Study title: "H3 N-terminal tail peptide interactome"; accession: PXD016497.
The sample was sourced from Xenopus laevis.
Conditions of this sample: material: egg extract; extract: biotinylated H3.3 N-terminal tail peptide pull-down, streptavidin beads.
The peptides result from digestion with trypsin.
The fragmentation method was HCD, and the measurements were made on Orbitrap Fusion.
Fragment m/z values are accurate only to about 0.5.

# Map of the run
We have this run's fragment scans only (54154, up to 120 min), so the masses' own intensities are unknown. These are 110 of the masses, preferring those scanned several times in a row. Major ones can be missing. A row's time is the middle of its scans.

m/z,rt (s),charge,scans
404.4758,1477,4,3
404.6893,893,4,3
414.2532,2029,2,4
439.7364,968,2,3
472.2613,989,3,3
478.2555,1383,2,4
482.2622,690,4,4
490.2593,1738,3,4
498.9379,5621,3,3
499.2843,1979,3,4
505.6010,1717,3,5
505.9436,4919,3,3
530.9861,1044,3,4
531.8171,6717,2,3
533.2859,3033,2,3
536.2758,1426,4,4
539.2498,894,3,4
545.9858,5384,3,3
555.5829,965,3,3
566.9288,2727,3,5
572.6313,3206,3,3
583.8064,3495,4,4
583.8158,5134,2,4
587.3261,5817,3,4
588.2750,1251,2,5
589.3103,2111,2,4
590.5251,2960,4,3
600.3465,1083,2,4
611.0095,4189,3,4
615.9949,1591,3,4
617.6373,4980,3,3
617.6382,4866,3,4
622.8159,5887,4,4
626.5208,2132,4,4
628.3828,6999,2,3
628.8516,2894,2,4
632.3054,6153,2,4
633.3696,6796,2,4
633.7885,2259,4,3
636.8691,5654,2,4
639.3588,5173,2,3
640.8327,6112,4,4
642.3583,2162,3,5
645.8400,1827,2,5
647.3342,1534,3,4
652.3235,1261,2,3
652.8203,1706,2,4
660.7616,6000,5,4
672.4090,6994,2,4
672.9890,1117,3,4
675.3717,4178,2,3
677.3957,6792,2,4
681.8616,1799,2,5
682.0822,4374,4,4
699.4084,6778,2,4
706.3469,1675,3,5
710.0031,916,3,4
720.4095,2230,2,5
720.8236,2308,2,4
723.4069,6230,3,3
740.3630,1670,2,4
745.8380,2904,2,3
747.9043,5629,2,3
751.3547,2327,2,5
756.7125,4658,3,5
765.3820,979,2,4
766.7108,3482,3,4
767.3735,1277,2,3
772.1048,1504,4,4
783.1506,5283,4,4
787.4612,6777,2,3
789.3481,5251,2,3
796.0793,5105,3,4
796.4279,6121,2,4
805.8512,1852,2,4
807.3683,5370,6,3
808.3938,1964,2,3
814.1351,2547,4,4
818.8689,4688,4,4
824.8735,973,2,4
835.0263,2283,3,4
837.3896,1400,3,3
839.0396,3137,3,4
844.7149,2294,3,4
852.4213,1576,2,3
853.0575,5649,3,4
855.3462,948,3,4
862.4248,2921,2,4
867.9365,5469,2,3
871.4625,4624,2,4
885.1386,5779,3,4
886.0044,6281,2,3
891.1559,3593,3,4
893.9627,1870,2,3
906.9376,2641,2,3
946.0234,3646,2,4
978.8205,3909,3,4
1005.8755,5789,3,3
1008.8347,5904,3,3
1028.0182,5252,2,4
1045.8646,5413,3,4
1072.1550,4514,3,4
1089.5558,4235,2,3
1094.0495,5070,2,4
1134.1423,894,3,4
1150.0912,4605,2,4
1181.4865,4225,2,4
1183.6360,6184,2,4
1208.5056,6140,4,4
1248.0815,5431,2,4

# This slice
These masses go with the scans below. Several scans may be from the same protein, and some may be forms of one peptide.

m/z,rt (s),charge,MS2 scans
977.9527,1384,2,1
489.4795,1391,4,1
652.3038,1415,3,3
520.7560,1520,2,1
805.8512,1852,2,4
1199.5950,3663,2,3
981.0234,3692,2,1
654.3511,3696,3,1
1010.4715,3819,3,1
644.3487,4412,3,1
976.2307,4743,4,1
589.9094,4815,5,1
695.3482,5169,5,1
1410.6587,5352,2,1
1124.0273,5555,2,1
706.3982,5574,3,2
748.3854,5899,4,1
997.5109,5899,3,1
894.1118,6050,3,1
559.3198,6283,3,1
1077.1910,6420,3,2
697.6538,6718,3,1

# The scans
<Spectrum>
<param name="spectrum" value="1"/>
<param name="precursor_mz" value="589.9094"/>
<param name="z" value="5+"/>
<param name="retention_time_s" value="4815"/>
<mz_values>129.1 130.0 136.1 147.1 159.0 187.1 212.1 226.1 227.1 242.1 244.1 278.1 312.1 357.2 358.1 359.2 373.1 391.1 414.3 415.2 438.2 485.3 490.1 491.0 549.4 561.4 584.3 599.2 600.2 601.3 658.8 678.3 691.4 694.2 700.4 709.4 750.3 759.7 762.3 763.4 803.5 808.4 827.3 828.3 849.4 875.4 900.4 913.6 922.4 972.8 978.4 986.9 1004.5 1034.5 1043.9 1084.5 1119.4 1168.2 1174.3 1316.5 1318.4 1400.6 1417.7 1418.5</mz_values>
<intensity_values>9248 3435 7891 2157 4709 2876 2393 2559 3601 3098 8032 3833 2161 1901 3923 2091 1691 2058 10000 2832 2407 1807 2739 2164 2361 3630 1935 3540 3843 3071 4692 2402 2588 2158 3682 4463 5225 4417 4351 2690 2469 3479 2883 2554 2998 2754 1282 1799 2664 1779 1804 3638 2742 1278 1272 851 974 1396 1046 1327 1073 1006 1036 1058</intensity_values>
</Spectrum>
Fragment annotation: 147.1 (y1+), 244.1 (y2+), 485.3 (y4+), 599.2 (y5+), 762.3 (y6+), 875.4 (y7+), 438.2 (y7++), 1004.5 (y8+), 986.9 (y16++), 1043.9 (y17++), 373.1 (b4+), 1316.5 (b11+), 658.8 (b11++), 1174.3 (b20++), 1400.6 (b24++), 226.1 (y2-H2O+), 129.1 (a2+ or y1-H2O+), 187.1 (b4++ or y3++), 136.1 (immonium Y), 159.0 (immonium W), 763.4 (y6+ isotope)
ID: VGESTFHTDRWVTPTLNELYNLKPK (confident)
Protein: NADH dehydrogenase [ubiquinone] 1 alpha subcomplex subunit 13 (ndufa13.L, Q66KN4)

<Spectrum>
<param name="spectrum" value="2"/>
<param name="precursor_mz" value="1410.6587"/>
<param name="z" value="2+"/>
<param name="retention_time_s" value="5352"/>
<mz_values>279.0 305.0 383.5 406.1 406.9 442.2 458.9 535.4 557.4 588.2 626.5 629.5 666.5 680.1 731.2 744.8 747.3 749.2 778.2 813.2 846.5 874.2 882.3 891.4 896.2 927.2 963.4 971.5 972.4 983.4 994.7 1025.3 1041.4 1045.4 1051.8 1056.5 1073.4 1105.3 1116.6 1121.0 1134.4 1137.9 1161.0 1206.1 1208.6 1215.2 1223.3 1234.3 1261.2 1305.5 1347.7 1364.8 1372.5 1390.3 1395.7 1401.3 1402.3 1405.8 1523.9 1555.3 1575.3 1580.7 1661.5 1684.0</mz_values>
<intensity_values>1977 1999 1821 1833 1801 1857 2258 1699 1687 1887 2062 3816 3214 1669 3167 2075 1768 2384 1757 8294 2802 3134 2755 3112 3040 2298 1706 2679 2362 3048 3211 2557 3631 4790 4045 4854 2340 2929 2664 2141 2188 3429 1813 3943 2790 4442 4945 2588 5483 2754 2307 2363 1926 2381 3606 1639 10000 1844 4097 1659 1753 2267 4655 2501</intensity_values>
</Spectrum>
Fragment annotation: 305.0 (y3+), 406.1 (y4+), 535.4 (y5+), 666.5 (y6+), 813.2 (y7+), 442.2 (b4+), 846.5 (b7+), 1045.4 (b9+), 1580.7 (b14+), 891.4 (b16++), 1116.6 (b10+ or y20++)
ID: RAVDFQEAQAYADDNSLLFMETSAK (probable)
Protein: small monomeric GTPase (rab5a.L, Q7ZYB0)

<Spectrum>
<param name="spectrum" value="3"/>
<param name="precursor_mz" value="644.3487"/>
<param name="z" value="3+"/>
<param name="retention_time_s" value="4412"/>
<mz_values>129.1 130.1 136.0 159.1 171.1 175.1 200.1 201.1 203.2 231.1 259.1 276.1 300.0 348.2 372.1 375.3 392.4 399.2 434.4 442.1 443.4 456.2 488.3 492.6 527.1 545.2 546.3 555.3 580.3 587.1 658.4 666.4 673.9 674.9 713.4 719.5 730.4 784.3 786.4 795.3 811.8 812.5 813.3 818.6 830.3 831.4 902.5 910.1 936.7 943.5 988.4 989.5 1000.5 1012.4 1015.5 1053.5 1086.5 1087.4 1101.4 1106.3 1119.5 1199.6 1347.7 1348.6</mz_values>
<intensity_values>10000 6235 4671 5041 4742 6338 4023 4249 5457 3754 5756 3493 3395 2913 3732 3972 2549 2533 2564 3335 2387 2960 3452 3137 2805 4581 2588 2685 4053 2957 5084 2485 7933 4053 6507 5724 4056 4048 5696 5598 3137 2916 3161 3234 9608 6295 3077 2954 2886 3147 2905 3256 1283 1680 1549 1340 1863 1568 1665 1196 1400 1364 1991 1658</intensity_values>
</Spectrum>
Fragment annotation: 276.1 (y2+), 375.3 (y3+), 488.3 (y4+), 545.2 (y5+), 658.4 (y6+), 830.3 (y8+), 988.4 (y10+), 1119.5 (y11+), 129.1 (b2+), 442.1 (b5+), 713.4 (b7+), 812.5 (b8+), 943.5 (b9+), 1101.4 (b11+), 795.3 (y15++ or b8-NH3+), 831.4 (y8+ isotope)
ID: AGTIVRDVMSAGDLGIVEK (confident)
Protein: 3'(2'),5'-bisphosphate nucleotidase 1 (XELAEV_18026242mg, A0A974CU04)

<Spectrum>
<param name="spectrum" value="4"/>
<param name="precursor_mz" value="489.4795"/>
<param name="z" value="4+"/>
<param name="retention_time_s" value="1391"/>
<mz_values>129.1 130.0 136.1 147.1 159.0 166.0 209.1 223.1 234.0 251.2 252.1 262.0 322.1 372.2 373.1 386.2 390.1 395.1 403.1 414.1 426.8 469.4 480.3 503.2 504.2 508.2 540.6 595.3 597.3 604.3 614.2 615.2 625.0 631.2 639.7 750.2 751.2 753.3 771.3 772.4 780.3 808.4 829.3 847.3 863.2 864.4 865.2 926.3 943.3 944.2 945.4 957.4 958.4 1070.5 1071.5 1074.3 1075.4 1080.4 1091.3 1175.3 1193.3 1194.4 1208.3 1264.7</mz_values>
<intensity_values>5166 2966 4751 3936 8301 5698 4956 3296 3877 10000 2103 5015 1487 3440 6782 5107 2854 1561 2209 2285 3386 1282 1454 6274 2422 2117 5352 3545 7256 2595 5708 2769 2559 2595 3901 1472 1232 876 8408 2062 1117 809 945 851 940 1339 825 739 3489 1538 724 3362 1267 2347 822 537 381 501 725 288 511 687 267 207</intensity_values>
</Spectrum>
Fragment annotation: 147.1 (y1+), 262.0 (y2+), 390.1 (y3+), 503.2 (y4+), 631.2 (y5+), 251.2 (b2+), 414.1 (b3+), 1193.3 (b10+), 597.3 (b10++), 847.3 (b14++), 129.1 (y1-H2O+), 372.2 (y3-H2O+), 373.1 (y3-NH3+), 753.3 (b6-H2O+), 223.1 (a2+), 386.2 (a3+ or b6++), 771.3 (b6+ or y13++), 136.1 (immonium Y), 504.2 (y4+ isotope)
ID: IHYNKDGSYDMQIQDK (confident)
Protein: Methylcrotonoyl-CoA carboxylase subunit alpha, mitochondrial (mccc1.S, Q6GMB7)

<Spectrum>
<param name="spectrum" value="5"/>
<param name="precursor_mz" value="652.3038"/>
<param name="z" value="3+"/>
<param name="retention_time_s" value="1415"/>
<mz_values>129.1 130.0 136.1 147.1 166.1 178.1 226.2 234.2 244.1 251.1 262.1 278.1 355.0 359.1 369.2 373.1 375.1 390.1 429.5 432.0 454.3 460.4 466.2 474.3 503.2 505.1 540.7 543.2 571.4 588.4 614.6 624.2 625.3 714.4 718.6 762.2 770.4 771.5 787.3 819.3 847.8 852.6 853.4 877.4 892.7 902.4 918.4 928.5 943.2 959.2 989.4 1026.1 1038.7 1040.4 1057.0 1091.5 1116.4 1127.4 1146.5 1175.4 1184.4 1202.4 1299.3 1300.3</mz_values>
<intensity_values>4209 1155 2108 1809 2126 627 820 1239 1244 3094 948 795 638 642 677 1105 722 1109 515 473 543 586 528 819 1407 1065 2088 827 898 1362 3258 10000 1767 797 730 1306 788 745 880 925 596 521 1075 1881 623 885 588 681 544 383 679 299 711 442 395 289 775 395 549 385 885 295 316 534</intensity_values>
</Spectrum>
Same neutral mass as scan 4, in a different charge state and at about the same time. Recurring here: scan 4's b2+, y1+, y2+, y3+ and y4+.
Fragment annotation: 147.1 (y1+), 262.1 (y2+), 390.1 (y3+), 503.2 (y4+), 877.4 (y7+), 1040.4 (y8+), 1127.4 (y9+), 1184.4 (y10+), 1299.3 (y11+), 714.4 (y12++), 614.6 (y15+++), 251.1 (b2+), 129.1 (y1-H2O+), 244.1 (y2-H2O+), 1175.4 (b10-H2O+), 588.4 (b10-H2O++), 762.2 (y6+ or y13-H2O++), 136.1 (immonium Y)
ID: IHYNKDGSYDMQIQDK (confident)
Protein: Methylcrotonoyl-CoA carboxylase subunit alpha, mitochondrial (mccc1.S, Q6GMB7)

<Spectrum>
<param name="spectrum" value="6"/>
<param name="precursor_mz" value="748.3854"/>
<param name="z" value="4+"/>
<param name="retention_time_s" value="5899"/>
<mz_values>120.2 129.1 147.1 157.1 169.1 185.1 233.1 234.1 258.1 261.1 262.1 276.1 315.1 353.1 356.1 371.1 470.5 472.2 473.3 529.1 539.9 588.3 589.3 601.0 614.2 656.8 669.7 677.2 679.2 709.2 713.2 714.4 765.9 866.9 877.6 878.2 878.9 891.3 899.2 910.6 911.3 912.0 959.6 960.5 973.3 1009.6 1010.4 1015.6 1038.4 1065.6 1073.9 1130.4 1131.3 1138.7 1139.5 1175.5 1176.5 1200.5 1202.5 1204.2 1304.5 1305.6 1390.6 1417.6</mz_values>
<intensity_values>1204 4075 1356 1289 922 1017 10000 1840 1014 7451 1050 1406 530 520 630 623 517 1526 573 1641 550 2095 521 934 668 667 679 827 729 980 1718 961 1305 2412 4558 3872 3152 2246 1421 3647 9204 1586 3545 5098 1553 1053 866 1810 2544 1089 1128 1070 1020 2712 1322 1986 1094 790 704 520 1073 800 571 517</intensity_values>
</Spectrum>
Fragment annotation: 147.1 (y1+), 276.1 (y2+), 472.2 (y4+), 529.1 (y5+), 891.3 (y8+), 1038.4 (y9+), 1175.5 (y10+), 588.3 (y10++), 1304.5 (y11+), 1417.6 (y12+), 709.2 (y12++), 765.9 (y13++), 866.9 (y15++), 1009.6 (y18++), 1073.9 (y19++), 1138.7 (y20++), 1202.5 (y21++), 877.6 (y24+++), 261.1 (b2+), 973.3 (b9+), 129.1 (y1-H2O+), 258.1 (y2-H2O+), 233.1 (a2+), 959.6 (y17++ or y26+++), 473.3 (y4+ isotope), 1176.5 (y10+ isotope), 1305.6 (y11+ isotope)
ID: LFVGGLKEEVGESDLLEHFSQFGPVEK (confident)
Protein: Heterogeneous nuclear ribonucleoprotein A0 L homeolog (hnrnpa0.L, Q7ZYU2)

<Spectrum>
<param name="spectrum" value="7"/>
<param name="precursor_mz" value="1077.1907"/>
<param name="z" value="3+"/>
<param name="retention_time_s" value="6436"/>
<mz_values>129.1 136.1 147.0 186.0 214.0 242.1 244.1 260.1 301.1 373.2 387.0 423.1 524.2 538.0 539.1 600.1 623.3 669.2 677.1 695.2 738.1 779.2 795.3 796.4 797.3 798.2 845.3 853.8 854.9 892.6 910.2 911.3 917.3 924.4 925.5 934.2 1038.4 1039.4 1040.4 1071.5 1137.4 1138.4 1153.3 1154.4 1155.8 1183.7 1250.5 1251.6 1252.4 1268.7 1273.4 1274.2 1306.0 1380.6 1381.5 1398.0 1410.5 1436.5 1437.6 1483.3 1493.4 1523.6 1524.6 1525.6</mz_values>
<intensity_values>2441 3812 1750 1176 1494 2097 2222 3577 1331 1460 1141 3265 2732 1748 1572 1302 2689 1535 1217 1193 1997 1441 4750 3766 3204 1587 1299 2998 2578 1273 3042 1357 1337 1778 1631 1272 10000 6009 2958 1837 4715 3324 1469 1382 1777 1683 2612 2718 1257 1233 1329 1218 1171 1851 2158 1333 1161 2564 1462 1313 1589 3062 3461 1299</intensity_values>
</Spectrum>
Fragment annotation: 147.0 (y1+), 260.1 (y2+), 423.1 (y3+), 524.2 (y4+), 623.3 (y5+), 795.3 (y7+), 924.4 (y8+), 1038.4 (y9+), 1137.4 (y10+), 1250.5 (y11+), 1523.6 (y14+), 538.0 (b5+), 669.2 (b6+), 910.2 (b8+), 1153.3 (b10+), 1380.6 (b12+), 853.8 (b15++), 129.1 (y1-H2O+), 779.2 (b7-H2O+), 845.3 (b15-NH3++ or b15-H2O++), 136.1 (immonium Y), 911.3 (b8+ isotope), 1039.4 (y9+ isotope), 1138.4 (y10+ isotope), 1524.6 (y14+ isotope)
ID: DGSYDMQIQDKVLNVSGELVNEGDVTYIK (confident)
Protein: Methylcrotonoyl-CoA carboxylase subunit alpha, mitochondrial (mccc1.S, Q6GMB7)

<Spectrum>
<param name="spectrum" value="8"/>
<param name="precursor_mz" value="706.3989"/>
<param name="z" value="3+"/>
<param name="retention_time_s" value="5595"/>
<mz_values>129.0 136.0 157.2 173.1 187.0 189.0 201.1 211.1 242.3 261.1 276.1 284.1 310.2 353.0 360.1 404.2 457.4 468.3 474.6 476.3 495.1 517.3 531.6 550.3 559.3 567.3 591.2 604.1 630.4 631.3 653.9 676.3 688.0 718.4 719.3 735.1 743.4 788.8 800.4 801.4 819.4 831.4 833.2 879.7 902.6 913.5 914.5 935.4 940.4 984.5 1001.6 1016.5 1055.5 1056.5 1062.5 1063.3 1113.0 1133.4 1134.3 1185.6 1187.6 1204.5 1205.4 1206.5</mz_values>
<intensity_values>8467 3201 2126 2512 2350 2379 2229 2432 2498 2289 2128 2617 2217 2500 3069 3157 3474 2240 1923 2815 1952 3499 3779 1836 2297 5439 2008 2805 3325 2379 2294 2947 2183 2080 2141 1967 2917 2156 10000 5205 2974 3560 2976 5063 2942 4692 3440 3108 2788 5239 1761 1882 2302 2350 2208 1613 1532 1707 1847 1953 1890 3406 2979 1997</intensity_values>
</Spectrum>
Fragment annotation: 276.1 (y2+), 404.2 (y3+), 517.3 (y4+), 630.4 (y5+), 743.4 (y6+), 800.4 (y7+), 913.5 (y8+), 457.4 (y8++), 984.5 (y9+), 1055.5 (y10+), 189.0 (b2+), 718.4 (b6+), 360.1 (b6++), 831.4 (b7+), 1062.5 (b9+), 531.6 (b9++), 1133.4 (b10+), 567.3 (b10++), 1204.5 (b11+), 688.0 (b13++), 129.0 (y1-H2O+), 801.4 (y7+ isotope), 914.5 (y8+ isotope), 1205.4 (b11+ isotope)
ID: STPREFLCQAALGLILKEK (confident)
Protein: Methylcrotonoyl-CoA carboxylase subunit alpha, mitochondrial (mccc1.S, Q6GMB7)

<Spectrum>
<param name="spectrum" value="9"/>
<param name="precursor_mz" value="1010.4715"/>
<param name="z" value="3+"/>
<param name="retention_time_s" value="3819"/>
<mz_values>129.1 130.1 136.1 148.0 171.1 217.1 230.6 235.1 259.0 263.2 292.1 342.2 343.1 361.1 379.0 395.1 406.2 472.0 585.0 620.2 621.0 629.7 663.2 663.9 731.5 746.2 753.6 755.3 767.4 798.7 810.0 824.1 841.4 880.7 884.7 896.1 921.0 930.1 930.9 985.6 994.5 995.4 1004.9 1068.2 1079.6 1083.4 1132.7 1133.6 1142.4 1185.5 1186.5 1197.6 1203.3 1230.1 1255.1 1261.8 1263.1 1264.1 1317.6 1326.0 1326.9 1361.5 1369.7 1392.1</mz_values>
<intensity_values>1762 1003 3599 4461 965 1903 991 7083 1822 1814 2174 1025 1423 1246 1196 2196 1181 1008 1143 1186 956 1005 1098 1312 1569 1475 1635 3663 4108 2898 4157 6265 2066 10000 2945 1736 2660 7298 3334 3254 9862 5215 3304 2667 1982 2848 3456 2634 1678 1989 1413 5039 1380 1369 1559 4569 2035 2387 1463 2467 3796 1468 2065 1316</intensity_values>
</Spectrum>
Fragment annotation: 148.0 (y1+), 235.1 (y2+), 292.1 (y3+), 379.0 (y4+), 263.2 (b2+), 342.2 (b5++), 767.4 (b13++), 824.1 (b14++), 880.7 (b15++), 930.1 (b16++), 994.5 (b17++), 1068.2 (b18++), 1132.7 (b19++), 798.7 (b20+++), 1261.8 (b21++), 1326.0 (b22++), 884.7 (b22+++), 1369.7 (b23++), 217.1 (y2-H2O+), 361.1 (y4-H2O+), 921.0 (b16-H2O++), 985.6 (b17-H2O++), 1004.9 (p-H2O+++), 136.1 (immonium Y)
ID: VYYKEGDQVSRHAILVEFEEEESGSE (confident)
Protein: Methylcrotonoyl-CoA carboxylase subunit alpha, mitochondrial (mccc1.S, Q6GMB7)

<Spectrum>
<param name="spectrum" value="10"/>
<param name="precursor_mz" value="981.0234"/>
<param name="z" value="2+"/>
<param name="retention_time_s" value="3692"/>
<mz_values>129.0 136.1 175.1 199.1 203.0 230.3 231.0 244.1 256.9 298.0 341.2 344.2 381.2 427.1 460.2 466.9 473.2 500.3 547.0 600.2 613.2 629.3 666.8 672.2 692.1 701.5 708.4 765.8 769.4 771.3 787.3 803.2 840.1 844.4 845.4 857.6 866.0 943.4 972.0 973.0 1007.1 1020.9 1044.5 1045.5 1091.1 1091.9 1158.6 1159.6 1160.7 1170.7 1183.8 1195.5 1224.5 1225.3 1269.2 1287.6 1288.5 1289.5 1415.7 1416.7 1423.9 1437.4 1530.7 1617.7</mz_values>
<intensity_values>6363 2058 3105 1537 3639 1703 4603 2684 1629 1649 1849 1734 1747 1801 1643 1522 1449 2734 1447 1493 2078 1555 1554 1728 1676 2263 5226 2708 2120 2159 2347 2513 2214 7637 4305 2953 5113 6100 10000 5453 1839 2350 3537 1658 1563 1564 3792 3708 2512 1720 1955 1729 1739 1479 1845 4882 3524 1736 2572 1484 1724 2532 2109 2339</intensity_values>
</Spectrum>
Fragment annotation: 175.1 (y1+), 500.3 (y4+), 629.3 (y5+), 787.3 (y7+), 844.4 (y8+), 943.4 (y9+), 1044.5 (y10+), 1158.6 (y11+), 1287.6 (y12+), 1415.7 (y13+), 708.4 (y13++), 1530.7 (y14+), 765.8 (y14++), 1617.7 (y15+), 866.0 (y16++), 231.0 (b2+), 344.2 (b3+), 803.2 (b7+), 666.8 (b13++), 769.4 (y7-H2O+), 203.0 (a2+), 972.0 (p-H2O++), 845.4 (y8+ isotope), 1045.5 (y10+ isotope), 1288.5 (y12+ isotope), 1416.7 (y13+ isotope)
ID: MVLSDKENTVGSAELLVR (confident)
Protein: Ribonucleoside-diphosphate reductase subunit M2 (rrm2.L, Q6IP47)

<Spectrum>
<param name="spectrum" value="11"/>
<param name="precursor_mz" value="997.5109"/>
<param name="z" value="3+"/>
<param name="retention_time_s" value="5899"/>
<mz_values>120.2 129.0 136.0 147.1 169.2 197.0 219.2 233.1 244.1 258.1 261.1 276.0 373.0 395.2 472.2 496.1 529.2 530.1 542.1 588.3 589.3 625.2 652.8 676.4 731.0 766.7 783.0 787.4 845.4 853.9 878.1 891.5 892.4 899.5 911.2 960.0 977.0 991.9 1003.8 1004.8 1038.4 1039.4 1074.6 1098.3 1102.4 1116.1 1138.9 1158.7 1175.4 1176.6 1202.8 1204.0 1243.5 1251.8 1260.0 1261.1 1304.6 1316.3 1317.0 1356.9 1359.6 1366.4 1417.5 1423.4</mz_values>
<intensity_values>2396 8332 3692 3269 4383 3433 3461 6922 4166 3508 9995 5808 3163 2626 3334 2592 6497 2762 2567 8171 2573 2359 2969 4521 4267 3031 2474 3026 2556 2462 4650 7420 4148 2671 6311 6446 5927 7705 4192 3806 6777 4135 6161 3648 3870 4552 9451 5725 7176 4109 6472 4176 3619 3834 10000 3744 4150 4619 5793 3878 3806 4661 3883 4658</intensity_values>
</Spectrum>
The same neutral mass as scan 6, in a different charge state and at about the same time. Shared peaks include that scan's y8+, y9+, y10+, y10++, y11+, y12+, y20++ and y21++.
Fragment annotation: 147.1 (y1+), 276.0 (y2+), 472.2 (y4+), 529.2 (y5+), 676.4 (y6+), 891.5 (y8+), 1038.4 (y9+), 1175.4 (y10+), 588.3 (y10++), 1304.6 (y11+), 652.8 (y11++), 1417.5 (y12+), 960.0 (y17++), 1138.9 (y20++), 1202.8 (y21++), 1316.3 (y24++), 261.1 (b2+), 731.0 (b14++), 787.4 (b15++), 977.0 (b18++), 1260.0 (b23++), 899.5 (b17-H2O++), 233.1 (a2+), 530.1 (y5+ isotope), 892.4 (y8+ isotope), 1039.4 (y9+ isotope), 1176.6 (y10+ isotope)
ID: LFVGGLKEEVGESDLLEHFSQFGPVEK (confident)
Protein: Heterogeneous nuclear ribonucleoprotein A0 L homeolog (hnrnpa0.L, Q7ZYU2)

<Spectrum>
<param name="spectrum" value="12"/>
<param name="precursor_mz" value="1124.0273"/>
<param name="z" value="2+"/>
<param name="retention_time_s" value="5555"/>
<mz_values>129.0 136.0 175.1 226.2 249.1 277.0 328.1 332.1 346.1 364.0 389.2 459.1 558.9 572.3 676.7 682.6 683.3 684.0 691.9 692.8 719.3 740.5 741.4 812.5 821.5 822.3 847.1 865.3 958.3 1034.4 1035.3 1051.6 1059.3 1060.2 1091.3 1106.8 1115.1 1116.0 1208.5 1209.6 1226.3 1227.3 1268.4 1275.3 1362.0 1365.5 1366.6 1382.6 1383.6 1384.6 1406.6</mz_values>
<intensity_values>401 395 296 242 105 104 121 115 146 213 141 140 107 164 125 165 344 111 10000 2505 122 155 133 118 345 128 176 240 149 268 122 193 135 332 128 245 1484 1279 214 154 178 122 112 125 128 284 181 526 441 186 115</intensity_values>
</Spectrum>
Fragment annotation: 175.1 (y1+), 1382.6 (y12+), 691.9 (y12++), 821.5 (y15++), 364.0 (b3+), 865.3 (b8+), 1034.4 (y9-NH3+), 1365.5 (y12-NH3+), 1115.1 (p-H2O++), 1035.3 (y9-NH3+ isotope), 1366.6 (y12-NH3+ isotope), 1383.6 (y12+ isotope)
ID: EFSIESGDPFSPFAFSNGRR (probable)
Protein: Methylcrotonoyl-CoA carboxylase subunit alpha, mitochondrial (mccc1.S, Q6GMB7)

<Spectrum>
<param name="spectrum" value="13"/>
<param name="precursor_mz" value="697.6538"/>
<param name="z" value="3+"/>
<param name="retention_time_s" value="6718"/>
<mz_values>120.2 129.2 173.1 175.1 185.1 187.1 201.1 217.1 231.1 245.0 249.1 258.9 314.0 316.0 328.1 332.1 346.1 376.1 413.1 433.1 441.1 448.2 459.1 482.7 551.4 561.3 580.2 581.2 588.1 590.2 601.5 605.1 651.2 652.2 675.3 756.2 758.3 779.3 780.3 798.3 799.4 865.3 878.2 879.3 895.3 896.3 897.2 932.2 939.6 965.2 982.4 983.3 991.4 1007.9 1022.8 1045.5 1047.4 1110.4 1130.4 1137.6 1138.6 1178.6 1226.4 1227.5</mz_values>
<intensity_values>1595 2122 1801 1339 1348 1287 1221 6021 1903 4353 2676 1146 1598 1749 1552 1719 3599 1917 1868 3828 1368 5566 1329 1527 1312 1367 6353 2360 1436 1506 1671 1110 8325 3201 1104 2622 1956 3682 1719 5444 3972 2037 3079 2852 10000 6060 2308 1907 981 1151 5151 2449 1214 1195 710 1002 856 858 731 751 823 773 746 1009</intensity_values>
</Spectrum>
Relative to scan 12, the neutral mass is about 156.10 Da lighter. Recurring here: scan 12's b8+ and y1+. Moved by the same mass: that scan's y12+ to 1226.4 (y11+ here).
Fragment annotation: 175.1 (y1+), 346.1 (y3+), 433.1 (y4+), 217.1 (y4++), 580.2 (y5+), 651.2 (y6+), 798.3 (y7+), 895.3 (y8+), 448.2 (y8++), 982.4 (y9+), 1226.4 (y11+), 865.3 (b8+), 756.2 (b14++), 328.1 (y3-H2O+), 482.7 (y9-H2O++), 459.1 (b4-H2O+), 588.1 (b5-H2O+), 675.3 (b6-H2O+), 1178.6 (b11-H2O+), 249.1 (a2+), 120.2 (immonium F), 581.2 (y5+ isotope), 652.2 (y6+ isotope), 896.3 (y8+ isotope), 983.3 (y9+ isotope)
ID: EFSIESGDPFSPFAFSNGR (confident)
Protein: Methylcrotonoyl-CoA carboxylase subunit alpha, mitochondrial (mccc1.S, Q6GMB7)

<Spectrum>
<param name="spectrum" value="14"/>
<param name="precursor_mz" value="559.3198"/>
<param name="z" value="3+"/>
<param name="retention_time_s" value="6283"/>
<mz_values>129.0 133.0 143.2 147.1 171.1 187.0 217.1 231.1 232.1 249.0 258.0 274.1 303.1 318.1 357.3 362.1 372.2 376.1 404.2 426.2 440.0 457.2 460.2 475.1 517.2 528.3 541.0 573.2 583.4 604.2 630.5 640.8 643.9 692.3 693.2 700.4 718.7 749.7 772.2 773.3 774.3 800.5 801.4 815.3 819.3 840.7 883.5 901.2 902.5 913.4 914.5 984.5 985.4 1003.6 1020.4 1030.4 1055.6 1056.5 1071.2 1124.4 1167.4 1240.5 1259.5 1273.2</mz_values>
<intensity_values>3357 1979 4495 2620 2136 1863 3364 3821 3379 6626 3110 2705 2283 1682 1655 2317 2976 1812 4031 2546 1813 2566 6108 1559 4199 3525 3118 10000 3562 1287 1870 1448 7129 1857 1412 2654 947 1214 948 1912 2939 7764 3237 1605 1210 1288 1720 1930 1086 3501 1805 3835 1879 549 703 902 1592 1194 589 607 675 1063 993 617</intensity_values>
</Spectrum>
Against scan 8, the neutral mass is about 441.24 Da lighter. Recurring here: scan 8's y3+, y4+, y5+, y7+, y8+, y8++, y9+ and y10+. Moved by the same mass: scan 8's b10+ to 692.3 (b6+ here).
Fragment annotation: 147.1 (y1+), 404.2 (y3+), 517.2 (y4+), 630.5 (y5+), 800.5 (y7+), 913.4 (y8+), 457.2 (y8++), 984.5 (y9+), 1055.6 (y10+), 528.3 (y10++), 643.9 (y12++), 700.4 (y13++), 774.3 (y14++), 692.3 (b6+), 129.0 (y1-H2O+), 475.1 (b4-H2O+), 604.2 (b5-NH3+), 249.0 (a2+), 362.1 (a3+), 372.2 (b3-H2O+ or y6++), 801.4 (y7+ isotope), 914.5 (y8+ isotope), 985.4 (y9+ isotope), 1056.5 (y10+ isotope)
ID: EFLCQAALGLILKEK (confident)
Protein: Methylcrotonoyl-CoA carboxylase subunit alpha, mitochondrial (mccc1.S, Q6GMB7)

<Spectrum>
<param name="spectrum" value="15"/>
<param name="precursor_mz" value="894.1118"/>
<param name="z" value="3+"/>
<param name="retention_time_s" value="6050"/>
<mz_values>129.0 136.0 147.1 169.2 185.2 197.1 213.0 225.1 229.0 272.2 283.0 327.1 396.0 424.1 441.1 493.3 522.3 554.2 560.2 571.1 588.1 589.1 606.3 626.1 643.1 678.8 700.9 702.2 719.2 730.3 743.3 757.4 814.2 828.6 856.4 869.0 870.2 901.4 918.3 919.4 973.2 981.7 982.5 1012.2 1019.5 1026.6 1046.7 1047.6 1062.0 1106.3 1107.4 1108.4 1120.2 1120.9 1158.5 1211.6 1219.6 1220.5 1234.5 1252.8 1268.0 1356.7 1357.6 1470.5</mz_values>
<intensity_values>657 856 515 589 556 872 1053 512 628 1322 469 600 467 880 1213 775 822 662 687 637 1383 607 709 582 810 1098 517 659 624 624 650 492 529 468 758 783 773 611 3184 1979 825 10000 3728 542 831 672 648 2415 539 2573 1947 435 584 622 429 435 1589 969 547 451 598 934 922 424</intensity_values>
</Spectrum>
Fragment annotation: 522.3 (y4+), 918.3 (y8+), 1019.5 (y9+), 1106.3 (y10+), 1219.6 (y11+), 1356.7 (y12+), 678.8 (y12++), 869.0 (y16++), 981.7 (y19++), 1234.5 (y23++), 213.0 (b2+), 327.1 (b3+), 441.1 (b4+), 588.1 (b5+), 719.2 (b6+), 1211.6 (b12+), 606.3 (b12++), 901.4 (y8-NH3+), 424.1 (b4-NH3+), 571.1 (b5-NH3+), 702.2 (b6-NH3+), 589.1 (b5+ isotope), 919.4 (y8+ isotope), 1107.4 (y10+ isotope), 1220.5 (y11+ isotope), 1357.6 (y12+ isotope)
ID: PDNNFMPGAGPLLHLSTPPSDVFTR (confident)
Protein: Methylcrotonoyl-CoA carboxylase subunit alpha, mitochondrial (mccc1.S, Q6GMB7)

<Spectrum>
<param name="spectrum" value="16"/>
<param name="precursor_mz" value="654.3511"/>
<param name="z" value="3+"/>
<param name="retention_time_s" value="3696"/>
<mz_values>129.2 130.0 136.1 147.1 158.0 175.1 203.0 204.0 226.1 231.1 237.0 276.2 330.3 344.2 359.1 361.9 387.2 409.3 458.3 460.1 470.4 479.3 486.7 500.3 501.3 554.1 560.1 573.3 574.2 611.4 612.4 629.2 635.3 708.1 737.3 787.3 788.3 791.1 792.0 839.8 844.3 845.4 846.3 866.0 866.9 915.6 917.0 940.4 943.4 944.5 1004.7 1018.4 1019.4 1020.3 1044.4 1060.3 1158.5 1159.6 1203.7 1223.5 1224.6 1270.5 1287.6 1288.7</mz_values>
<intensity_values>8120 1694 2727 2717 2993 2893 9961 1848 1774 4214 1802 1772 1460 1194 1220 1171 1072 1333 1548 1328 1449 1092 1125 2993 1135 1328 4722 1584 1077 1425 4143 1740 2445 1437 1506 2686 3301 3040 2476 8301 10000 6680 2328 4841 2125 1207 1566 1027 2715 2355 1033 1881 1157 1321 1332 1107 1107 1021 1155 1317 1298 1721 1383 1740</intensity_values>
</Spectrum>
Same neutral mass as scan 10, in a different charge state and at about the same time. Recurring here: that scan's y5+, y7+, y8+, y9+, y10+, y11+, y12+ and y16++.
Fragment annotation: 175.1 (y1+), 387.2 (y3+), 500.3 (y4+), 629.2 (y5+), 787.3 (y7+), 844.3 (y8+), 943.4 (y9+), 1044.4 (y10+), 1158.5 (y11+), 1287.6 (y12+), 866.0 (y16++), 915.6 (y17++), 231.1 (b2+), 344.2 (b3+), 1018.4 (b9+), 788.3 (b15++), 158.0 (y1-NH3+), 203.0 (a2+), 501.3 (y4+ isotope), 845.4 (y8+ isotope), 1019.4 (b9+ isotope), 1159.6 (y11+ isotope)
ID: MVLSDKENTVGSAELLVR (confident)
Protein: Ribonucleoside-diphosphate reductase subunit M2 (rrm2.L, Q6IP47)

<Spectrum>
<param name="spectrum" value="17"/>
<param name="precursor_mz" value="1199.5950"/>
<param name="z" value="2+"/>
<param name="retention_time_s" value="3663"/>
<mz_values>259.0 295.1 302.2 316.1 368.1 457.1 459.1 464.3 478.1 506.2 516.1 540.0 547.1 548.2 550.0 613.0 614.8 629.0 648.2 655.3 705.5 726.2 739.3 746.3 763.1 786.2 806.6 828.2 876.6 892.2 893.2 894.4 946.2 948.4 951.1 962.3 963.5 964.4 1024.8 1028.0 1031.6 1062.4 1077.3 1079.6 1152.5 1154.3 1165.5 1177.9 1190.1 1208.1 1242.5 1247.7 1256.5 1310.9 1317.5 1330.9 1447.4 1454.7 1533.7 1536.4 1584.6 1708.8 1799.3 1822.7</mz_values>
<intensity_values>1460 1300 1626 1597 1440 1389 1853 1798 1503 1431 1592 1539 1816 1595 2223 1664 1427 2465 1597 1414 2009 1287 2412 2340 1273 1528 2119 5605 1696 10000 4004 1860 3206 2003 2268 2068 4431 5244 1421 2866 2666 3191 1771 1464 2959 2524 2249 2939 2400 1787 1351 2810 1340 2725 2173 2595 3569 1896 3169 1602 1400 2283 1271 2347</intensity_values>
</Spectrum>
Fragment annotation: 547.1 (y5+), 648.2 (y6+), 892.2 (y8+), 963.5 (y9+), 1062.4 (y10+), 1247.7 (y13+), 1533.7 (y16+), 1822.7 (y19+), 259.0 (y2-NH3+), 459.1 (b4-H2O+), 746.3 (b7-H2O+), 893.2 (y8+ isotope)
ID: FLSEVSTTGTQGGAVAPM[Oxidation]TGTIEK (probable)
Protein: Methylcrotonoyl-CoA carboxylase subunit alpha, mitochondrial (mccc1.S, Q6GMB7)

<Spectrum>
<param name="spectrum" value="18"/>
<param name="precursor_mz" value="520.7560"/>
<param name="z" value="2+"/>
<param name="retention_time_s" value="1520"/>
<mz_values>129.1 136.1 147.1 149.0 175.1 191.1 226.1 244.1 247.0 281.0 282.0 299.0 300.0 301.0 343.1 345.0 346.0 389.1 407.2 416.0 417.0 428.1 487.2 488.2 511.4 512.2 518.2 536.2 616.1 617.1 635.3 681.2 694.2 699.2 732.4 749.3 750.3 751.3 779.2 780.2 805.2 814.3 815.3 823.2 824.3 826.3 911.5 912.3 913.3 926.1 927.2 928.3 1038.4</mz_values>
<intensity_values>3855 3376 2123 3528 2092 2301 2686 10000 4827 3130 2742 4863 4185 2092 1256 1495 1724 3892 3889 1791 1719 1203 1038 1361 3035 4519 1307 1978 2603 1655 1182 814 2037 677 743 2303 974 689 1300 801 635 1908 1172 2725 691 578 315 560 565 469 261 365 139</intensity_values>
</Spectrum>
Fragment annotation: 147.1 (y1+), 244.1 (y2+), 407.2 (y3+), 536.2 (y4+), 635.3 (y5+), 749.3 (y6+), 912.3 (y7+), 129.1 (y1-H2O+), 226.1 (y2-H2O+), 518.2 (y4-H2O+), 732.4 (y6-NH3+), 487.2 (b4-H2O+), 488.2 (b4-NH3+), 616.1 (b5-H2O+), 779.2 (b6-H2O+), 389.1 (b3-NH3+ or y3-H2O+), 511.4 (p-H2O++), 136.1 (immonium Y), 750.3 (y6+ isotope)
ID: QYNVEYPK (confident)
Protein: Glutathione S-transferase 3, mitochondrial (mgst3.L, Q5PQ49)

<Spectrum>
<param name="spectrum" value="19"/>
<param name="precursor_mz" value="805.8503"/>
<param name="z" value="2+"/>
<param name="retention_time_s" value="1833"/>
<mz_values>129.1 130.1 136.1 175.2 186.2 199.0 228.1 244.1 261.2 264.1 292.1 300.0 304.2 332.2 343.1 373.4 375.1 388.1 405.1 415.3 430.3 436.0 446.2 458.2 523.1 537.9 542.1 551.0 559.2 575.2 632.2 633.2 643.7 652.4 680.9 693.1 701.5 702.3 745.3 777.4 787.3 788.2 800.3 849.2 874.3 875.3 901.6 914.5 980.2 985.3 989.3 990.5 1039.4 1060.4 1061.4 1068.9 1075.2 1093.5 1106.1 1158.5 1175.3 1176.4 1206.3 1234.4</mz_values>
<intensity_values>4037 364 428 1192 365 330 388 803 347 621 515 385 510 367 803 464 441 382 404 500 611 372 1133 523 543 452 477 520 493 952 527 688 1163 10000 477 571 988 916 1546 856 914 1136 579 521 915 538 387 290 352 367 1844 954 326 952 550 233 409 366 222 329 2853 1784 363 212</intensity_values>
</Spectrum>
Fragment annotation: 261.2 (y2+), 1060.4 (y9+), 292.1 (b2+), 652.4 (b5+), 985.3 (b8+), 129.1 (y1-H2O+), 244.1 (y2-NH3+), 446.2 (y4-NH3+), 430.3 (b3-H2O+), 264.1 (a2+), 136.1 (immonium Y), 1061.4 (y9+ isotope)
ID: KYRCTDCDYTTNK (probable)
Protein: Zinc finger Y-chromosomal protein 1 (zfy1, Q01611)

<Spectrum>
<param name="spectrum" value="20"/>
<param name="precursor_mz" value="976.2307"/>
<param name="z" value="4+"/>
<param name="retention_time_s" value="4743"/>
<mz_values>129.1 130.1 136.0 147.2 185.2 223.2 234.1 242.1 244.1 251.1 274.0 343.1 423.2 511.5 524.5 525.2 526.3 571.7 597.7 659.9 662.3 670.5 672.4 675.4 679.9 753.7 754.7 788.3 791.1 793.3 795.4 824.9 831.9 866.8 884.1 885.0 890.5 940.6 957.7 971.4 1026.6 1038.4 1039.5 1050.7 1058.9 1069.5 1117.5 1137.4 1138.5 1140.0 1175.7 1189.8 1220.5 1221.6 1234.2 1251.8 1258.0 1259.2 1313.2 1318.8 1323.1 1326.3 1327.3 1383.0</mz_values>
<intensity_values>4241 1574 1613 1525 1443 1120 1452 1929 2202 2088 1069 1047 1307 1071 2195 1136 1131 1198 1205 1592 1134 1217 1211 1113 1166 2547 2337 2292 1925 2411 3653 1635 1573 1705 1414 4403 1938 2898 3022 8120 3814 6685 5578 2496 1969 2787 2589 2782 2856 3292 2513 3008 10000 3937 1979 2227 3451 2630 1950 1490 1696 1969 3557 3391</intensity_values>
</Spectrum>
Fragment annotation: 147.2 (y1+), 423.2 (y3+), 524.5 (y4+), 795.4 (y7+), 1038.4 (y9+), 1137.4 (y10+), 251.1 (b2+), 1026.6 (b17++), 1140.0 (b19++), 1189.8 (b20++), 1326.3 (b23++), 1383.0 (b24++), 129.1 (y1-H2O+), 242.1 (y2-H2O+), 223.2 (a2+), 971.4 (p-H2O++++), 136.0 (immonium Y), 1039.5 (y9+ isotope)
ID: IHYNKDGSYDM[Oxidation]QIQDKVLNVSGELVNEGDVTYIK selected as M+1 (probable)
Protein: Methylcrotonoyl-CoA carboxylase subunit alpha, mitochondrial (mccc1.S, Q6GMB7)

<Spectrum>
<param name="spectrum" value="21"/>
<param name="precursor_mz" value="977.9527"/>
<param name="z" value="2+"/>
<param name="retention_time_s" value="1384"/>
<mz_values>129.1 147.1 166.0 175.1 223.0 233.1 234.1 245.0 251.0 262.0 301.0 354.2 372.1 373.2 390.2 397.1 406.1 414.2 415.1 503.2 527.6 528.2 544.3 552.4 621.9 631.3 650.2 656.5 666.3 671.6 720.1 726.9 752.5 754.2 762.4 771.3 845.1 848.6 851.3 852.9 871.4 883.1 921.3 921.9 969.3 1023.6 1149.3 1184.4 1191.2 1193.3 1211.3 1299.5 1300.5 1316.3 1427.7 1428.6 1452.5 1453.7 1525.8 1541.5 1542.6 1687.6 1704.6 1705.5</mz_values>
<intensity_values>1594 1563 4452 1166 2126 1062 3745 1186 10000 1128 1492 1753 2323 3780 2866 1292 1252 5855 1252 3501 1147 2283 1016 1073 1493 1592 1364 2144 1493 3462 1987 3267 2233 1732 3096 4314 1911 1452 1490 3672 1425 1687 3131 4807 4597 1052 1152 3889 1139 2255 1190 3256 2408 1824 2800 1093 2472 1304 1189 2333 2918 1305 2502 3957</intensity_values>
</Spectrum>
The same neutral mass as scan 5, at another charge. Recurring here: that scan's b2+, y1+, y2+, y3+, y4+, y10+ and y11+.
Fragment annotation: 147.1 (y1+), 262.0 (y2+), 390.2 (y3+), 503.2 (y4+), 631.3 (y5+), 762.4 (y6+), 1184.4 (y10+), 1299.5 (y11+), 650.2 (y11++), 1427.7 (y12+), 1541.5 (y13+), 1704.6 (y14+), 852.9 (y14++), 921.9 (y15++), 251.0 (b2+), 414.2 (b3+), 528.2 (b4+), 656.5 (b5+), 771.3 (b6+), 1193.3 (b10+), 1452.5 (b12+), 726.9 (b12++), 129.1 (y1-H2O+), 245.0 (y2-NH3+), 372.1 (y3-H2O+), 1687.6 (y14-NH3+), 233.1 (b2-H2O+), 754.2 (b6-NH3+), 223.0 (a2+), 969.3 (p-H2O++), 415.1 (b3+ isotope), 1300.5 (y11+ isotope), 1428.6 (y12+ isotope), 1453.7 (b12+ isotope)
ID: IHYNKDGSYDMQIQDK (confident)
Protein: Methylcrotonoyl-CoA carboxylase subunit alpha, mitochondrial (mccc1.S, Q6GMB7)

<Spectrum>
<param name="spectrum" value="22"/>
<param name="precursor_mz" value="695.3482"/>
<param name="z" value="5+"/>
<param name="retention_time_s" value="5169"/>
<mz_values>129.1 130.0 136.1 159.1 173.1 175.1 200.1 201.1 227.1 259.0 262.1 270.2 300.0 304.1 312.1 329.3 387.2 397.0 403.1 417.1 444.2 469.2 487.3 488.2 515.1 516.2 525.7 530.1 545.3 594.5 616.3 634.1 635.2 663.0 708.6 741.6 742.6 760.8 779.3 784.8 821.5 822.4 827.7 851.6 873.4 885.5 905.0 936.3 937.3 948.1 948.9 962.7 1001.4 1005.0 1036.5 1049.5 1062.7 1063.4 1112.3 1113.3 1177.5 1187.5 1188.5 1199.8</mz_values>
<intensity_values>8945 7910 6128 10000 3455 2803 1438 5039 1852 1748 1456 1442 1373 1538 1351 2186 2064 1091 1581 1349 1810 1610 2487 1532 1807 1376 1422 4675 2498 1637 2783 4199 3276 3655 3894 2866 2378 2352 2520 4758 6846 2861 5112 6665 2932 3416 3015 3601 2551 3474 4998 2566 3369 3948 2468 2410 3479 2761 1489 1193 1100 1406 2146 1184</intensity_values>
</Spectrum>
Fragment annotation: 175.1 (y1+), 304.1 (y2+), 530.1 (y4+), 1001.4 (y8+), 1187.5 (y9+), 594.5 (y9++), 663.0 (y10++), 905.0 (y14++), 948.9 (y15++), 1005.0 (y16++), 1062.7 (y17++), 708.6 (y17+++), 1112.3 (y18++), 784.8 (y19+++), 827.7 (y20+++), 851.6 (y21+++), 200.1 (b2+), 487.3 (b5+), 634.1 (b6+), 312.1 (b3-NH3+), 469.2 (b5-H2O+), 159.1 (immonium W)
ID: KAEASFWTAEEVDLSKDLQHWETLKPEER (confident)
Protein: Ribonucleoside-diphosphate reductase subunit M2 (rrm2.L, Q6IP47)

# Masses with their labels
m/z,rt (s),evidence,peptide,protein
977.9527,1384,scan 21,IHYNKDGSYDMQIQDK,mccc1.S
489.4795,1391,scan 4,IHYNKDGSYDMQIQDK,mccc1.S
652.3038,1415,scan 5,IHYNKDGSYDMQIQDK,mccc1.S
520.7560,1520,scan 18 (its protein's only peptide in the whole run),QYNVEYPK,mgst3.L (rests on one peptide)
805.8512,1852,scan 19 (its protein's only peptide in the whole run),KYRCTDCDYTTNK,zfy1 (rests on one peptide)
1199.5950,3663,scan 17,FLSEVSTTGTQGGAVAPM[Oxidation]TGTIEK,mccc1.S
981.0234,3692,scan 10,MVLSDKENTVGSAELLVR,rrm2.L
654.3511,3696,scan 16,MVLSDKENTVGSAELLVR,rrm2.L
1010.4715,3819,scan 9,VYYKEGDQVSRHAILVEFEEEESGSE,mccc1.S
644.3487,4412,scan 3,AGTIVRDVMSAGDLGIVEK,"3'(2'),5'-bisphosphate nucleotidase 1 (A0A974CU04)"
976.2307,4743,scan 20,IHYNKDGSYDM[Oxidation]QIQDKVLNVSGELVNEGDVTYIK selected as M+1,mccc1.S
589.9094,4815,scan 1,VGESTFHTDRWVTPTLNELYNLKPK,ndufa13.L
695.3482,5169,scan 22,KAEASFWTAEEVDLSKDLQHWETLKPEER,rrm2.L
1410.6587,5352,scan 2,RAVDFQEAQAYADDNSLLFMETSAK,rab5a.L
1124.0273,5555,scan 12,EFSIESGDPFSPFAFSNGRR,mccc1.S
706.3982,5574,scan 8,STPREFLCQAALGLILKEK,mccc1.S
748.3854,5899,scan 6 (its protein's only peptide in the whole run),LFVGGLKEEVGESDLLEHFSQFGPVEK,hnrnpa0.L (rests on one peptide)
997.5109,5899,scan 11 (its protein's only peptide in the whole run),LFVGGLKEEVGESDLLEHFSQFGPVEK,hnrnpa0.L (rests on one peptide)
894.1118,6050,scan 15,PDNNFMPGAGPLLHLSTPPSDVFTR,mccc1.S
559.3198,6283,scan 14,EFLCQAALGLILKEK,mccc1.S
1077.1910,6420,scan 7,DGSYDMQIQDKVLNVSGELVNEGDVTYIK,mccc1.S
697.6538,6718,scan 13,EFSIESGDPFSPFAFSNGR,mccc1.S

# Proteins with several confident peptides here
- Scans 4, 5, 7, 8, 9, 12, 13, 14, 15, 17, 20 and 21: 10 peptides of Methylcrotonoyl-CoA carboxylase subunit alpha, mitochondrial (mccc1.S, Q6GMB7). These scans cover residues 385-409, 496-514, 519-538, 560-593, 630-653 and 691-716 of its 716 residues.
- Scans 10, 16 and 22: 2 peptides of Ribonucleoside-diphosphate reductase subunit M2 (rrm2.L, Q6IP47). These scans cover residues 21-38 and 113-141 of its 406 residues.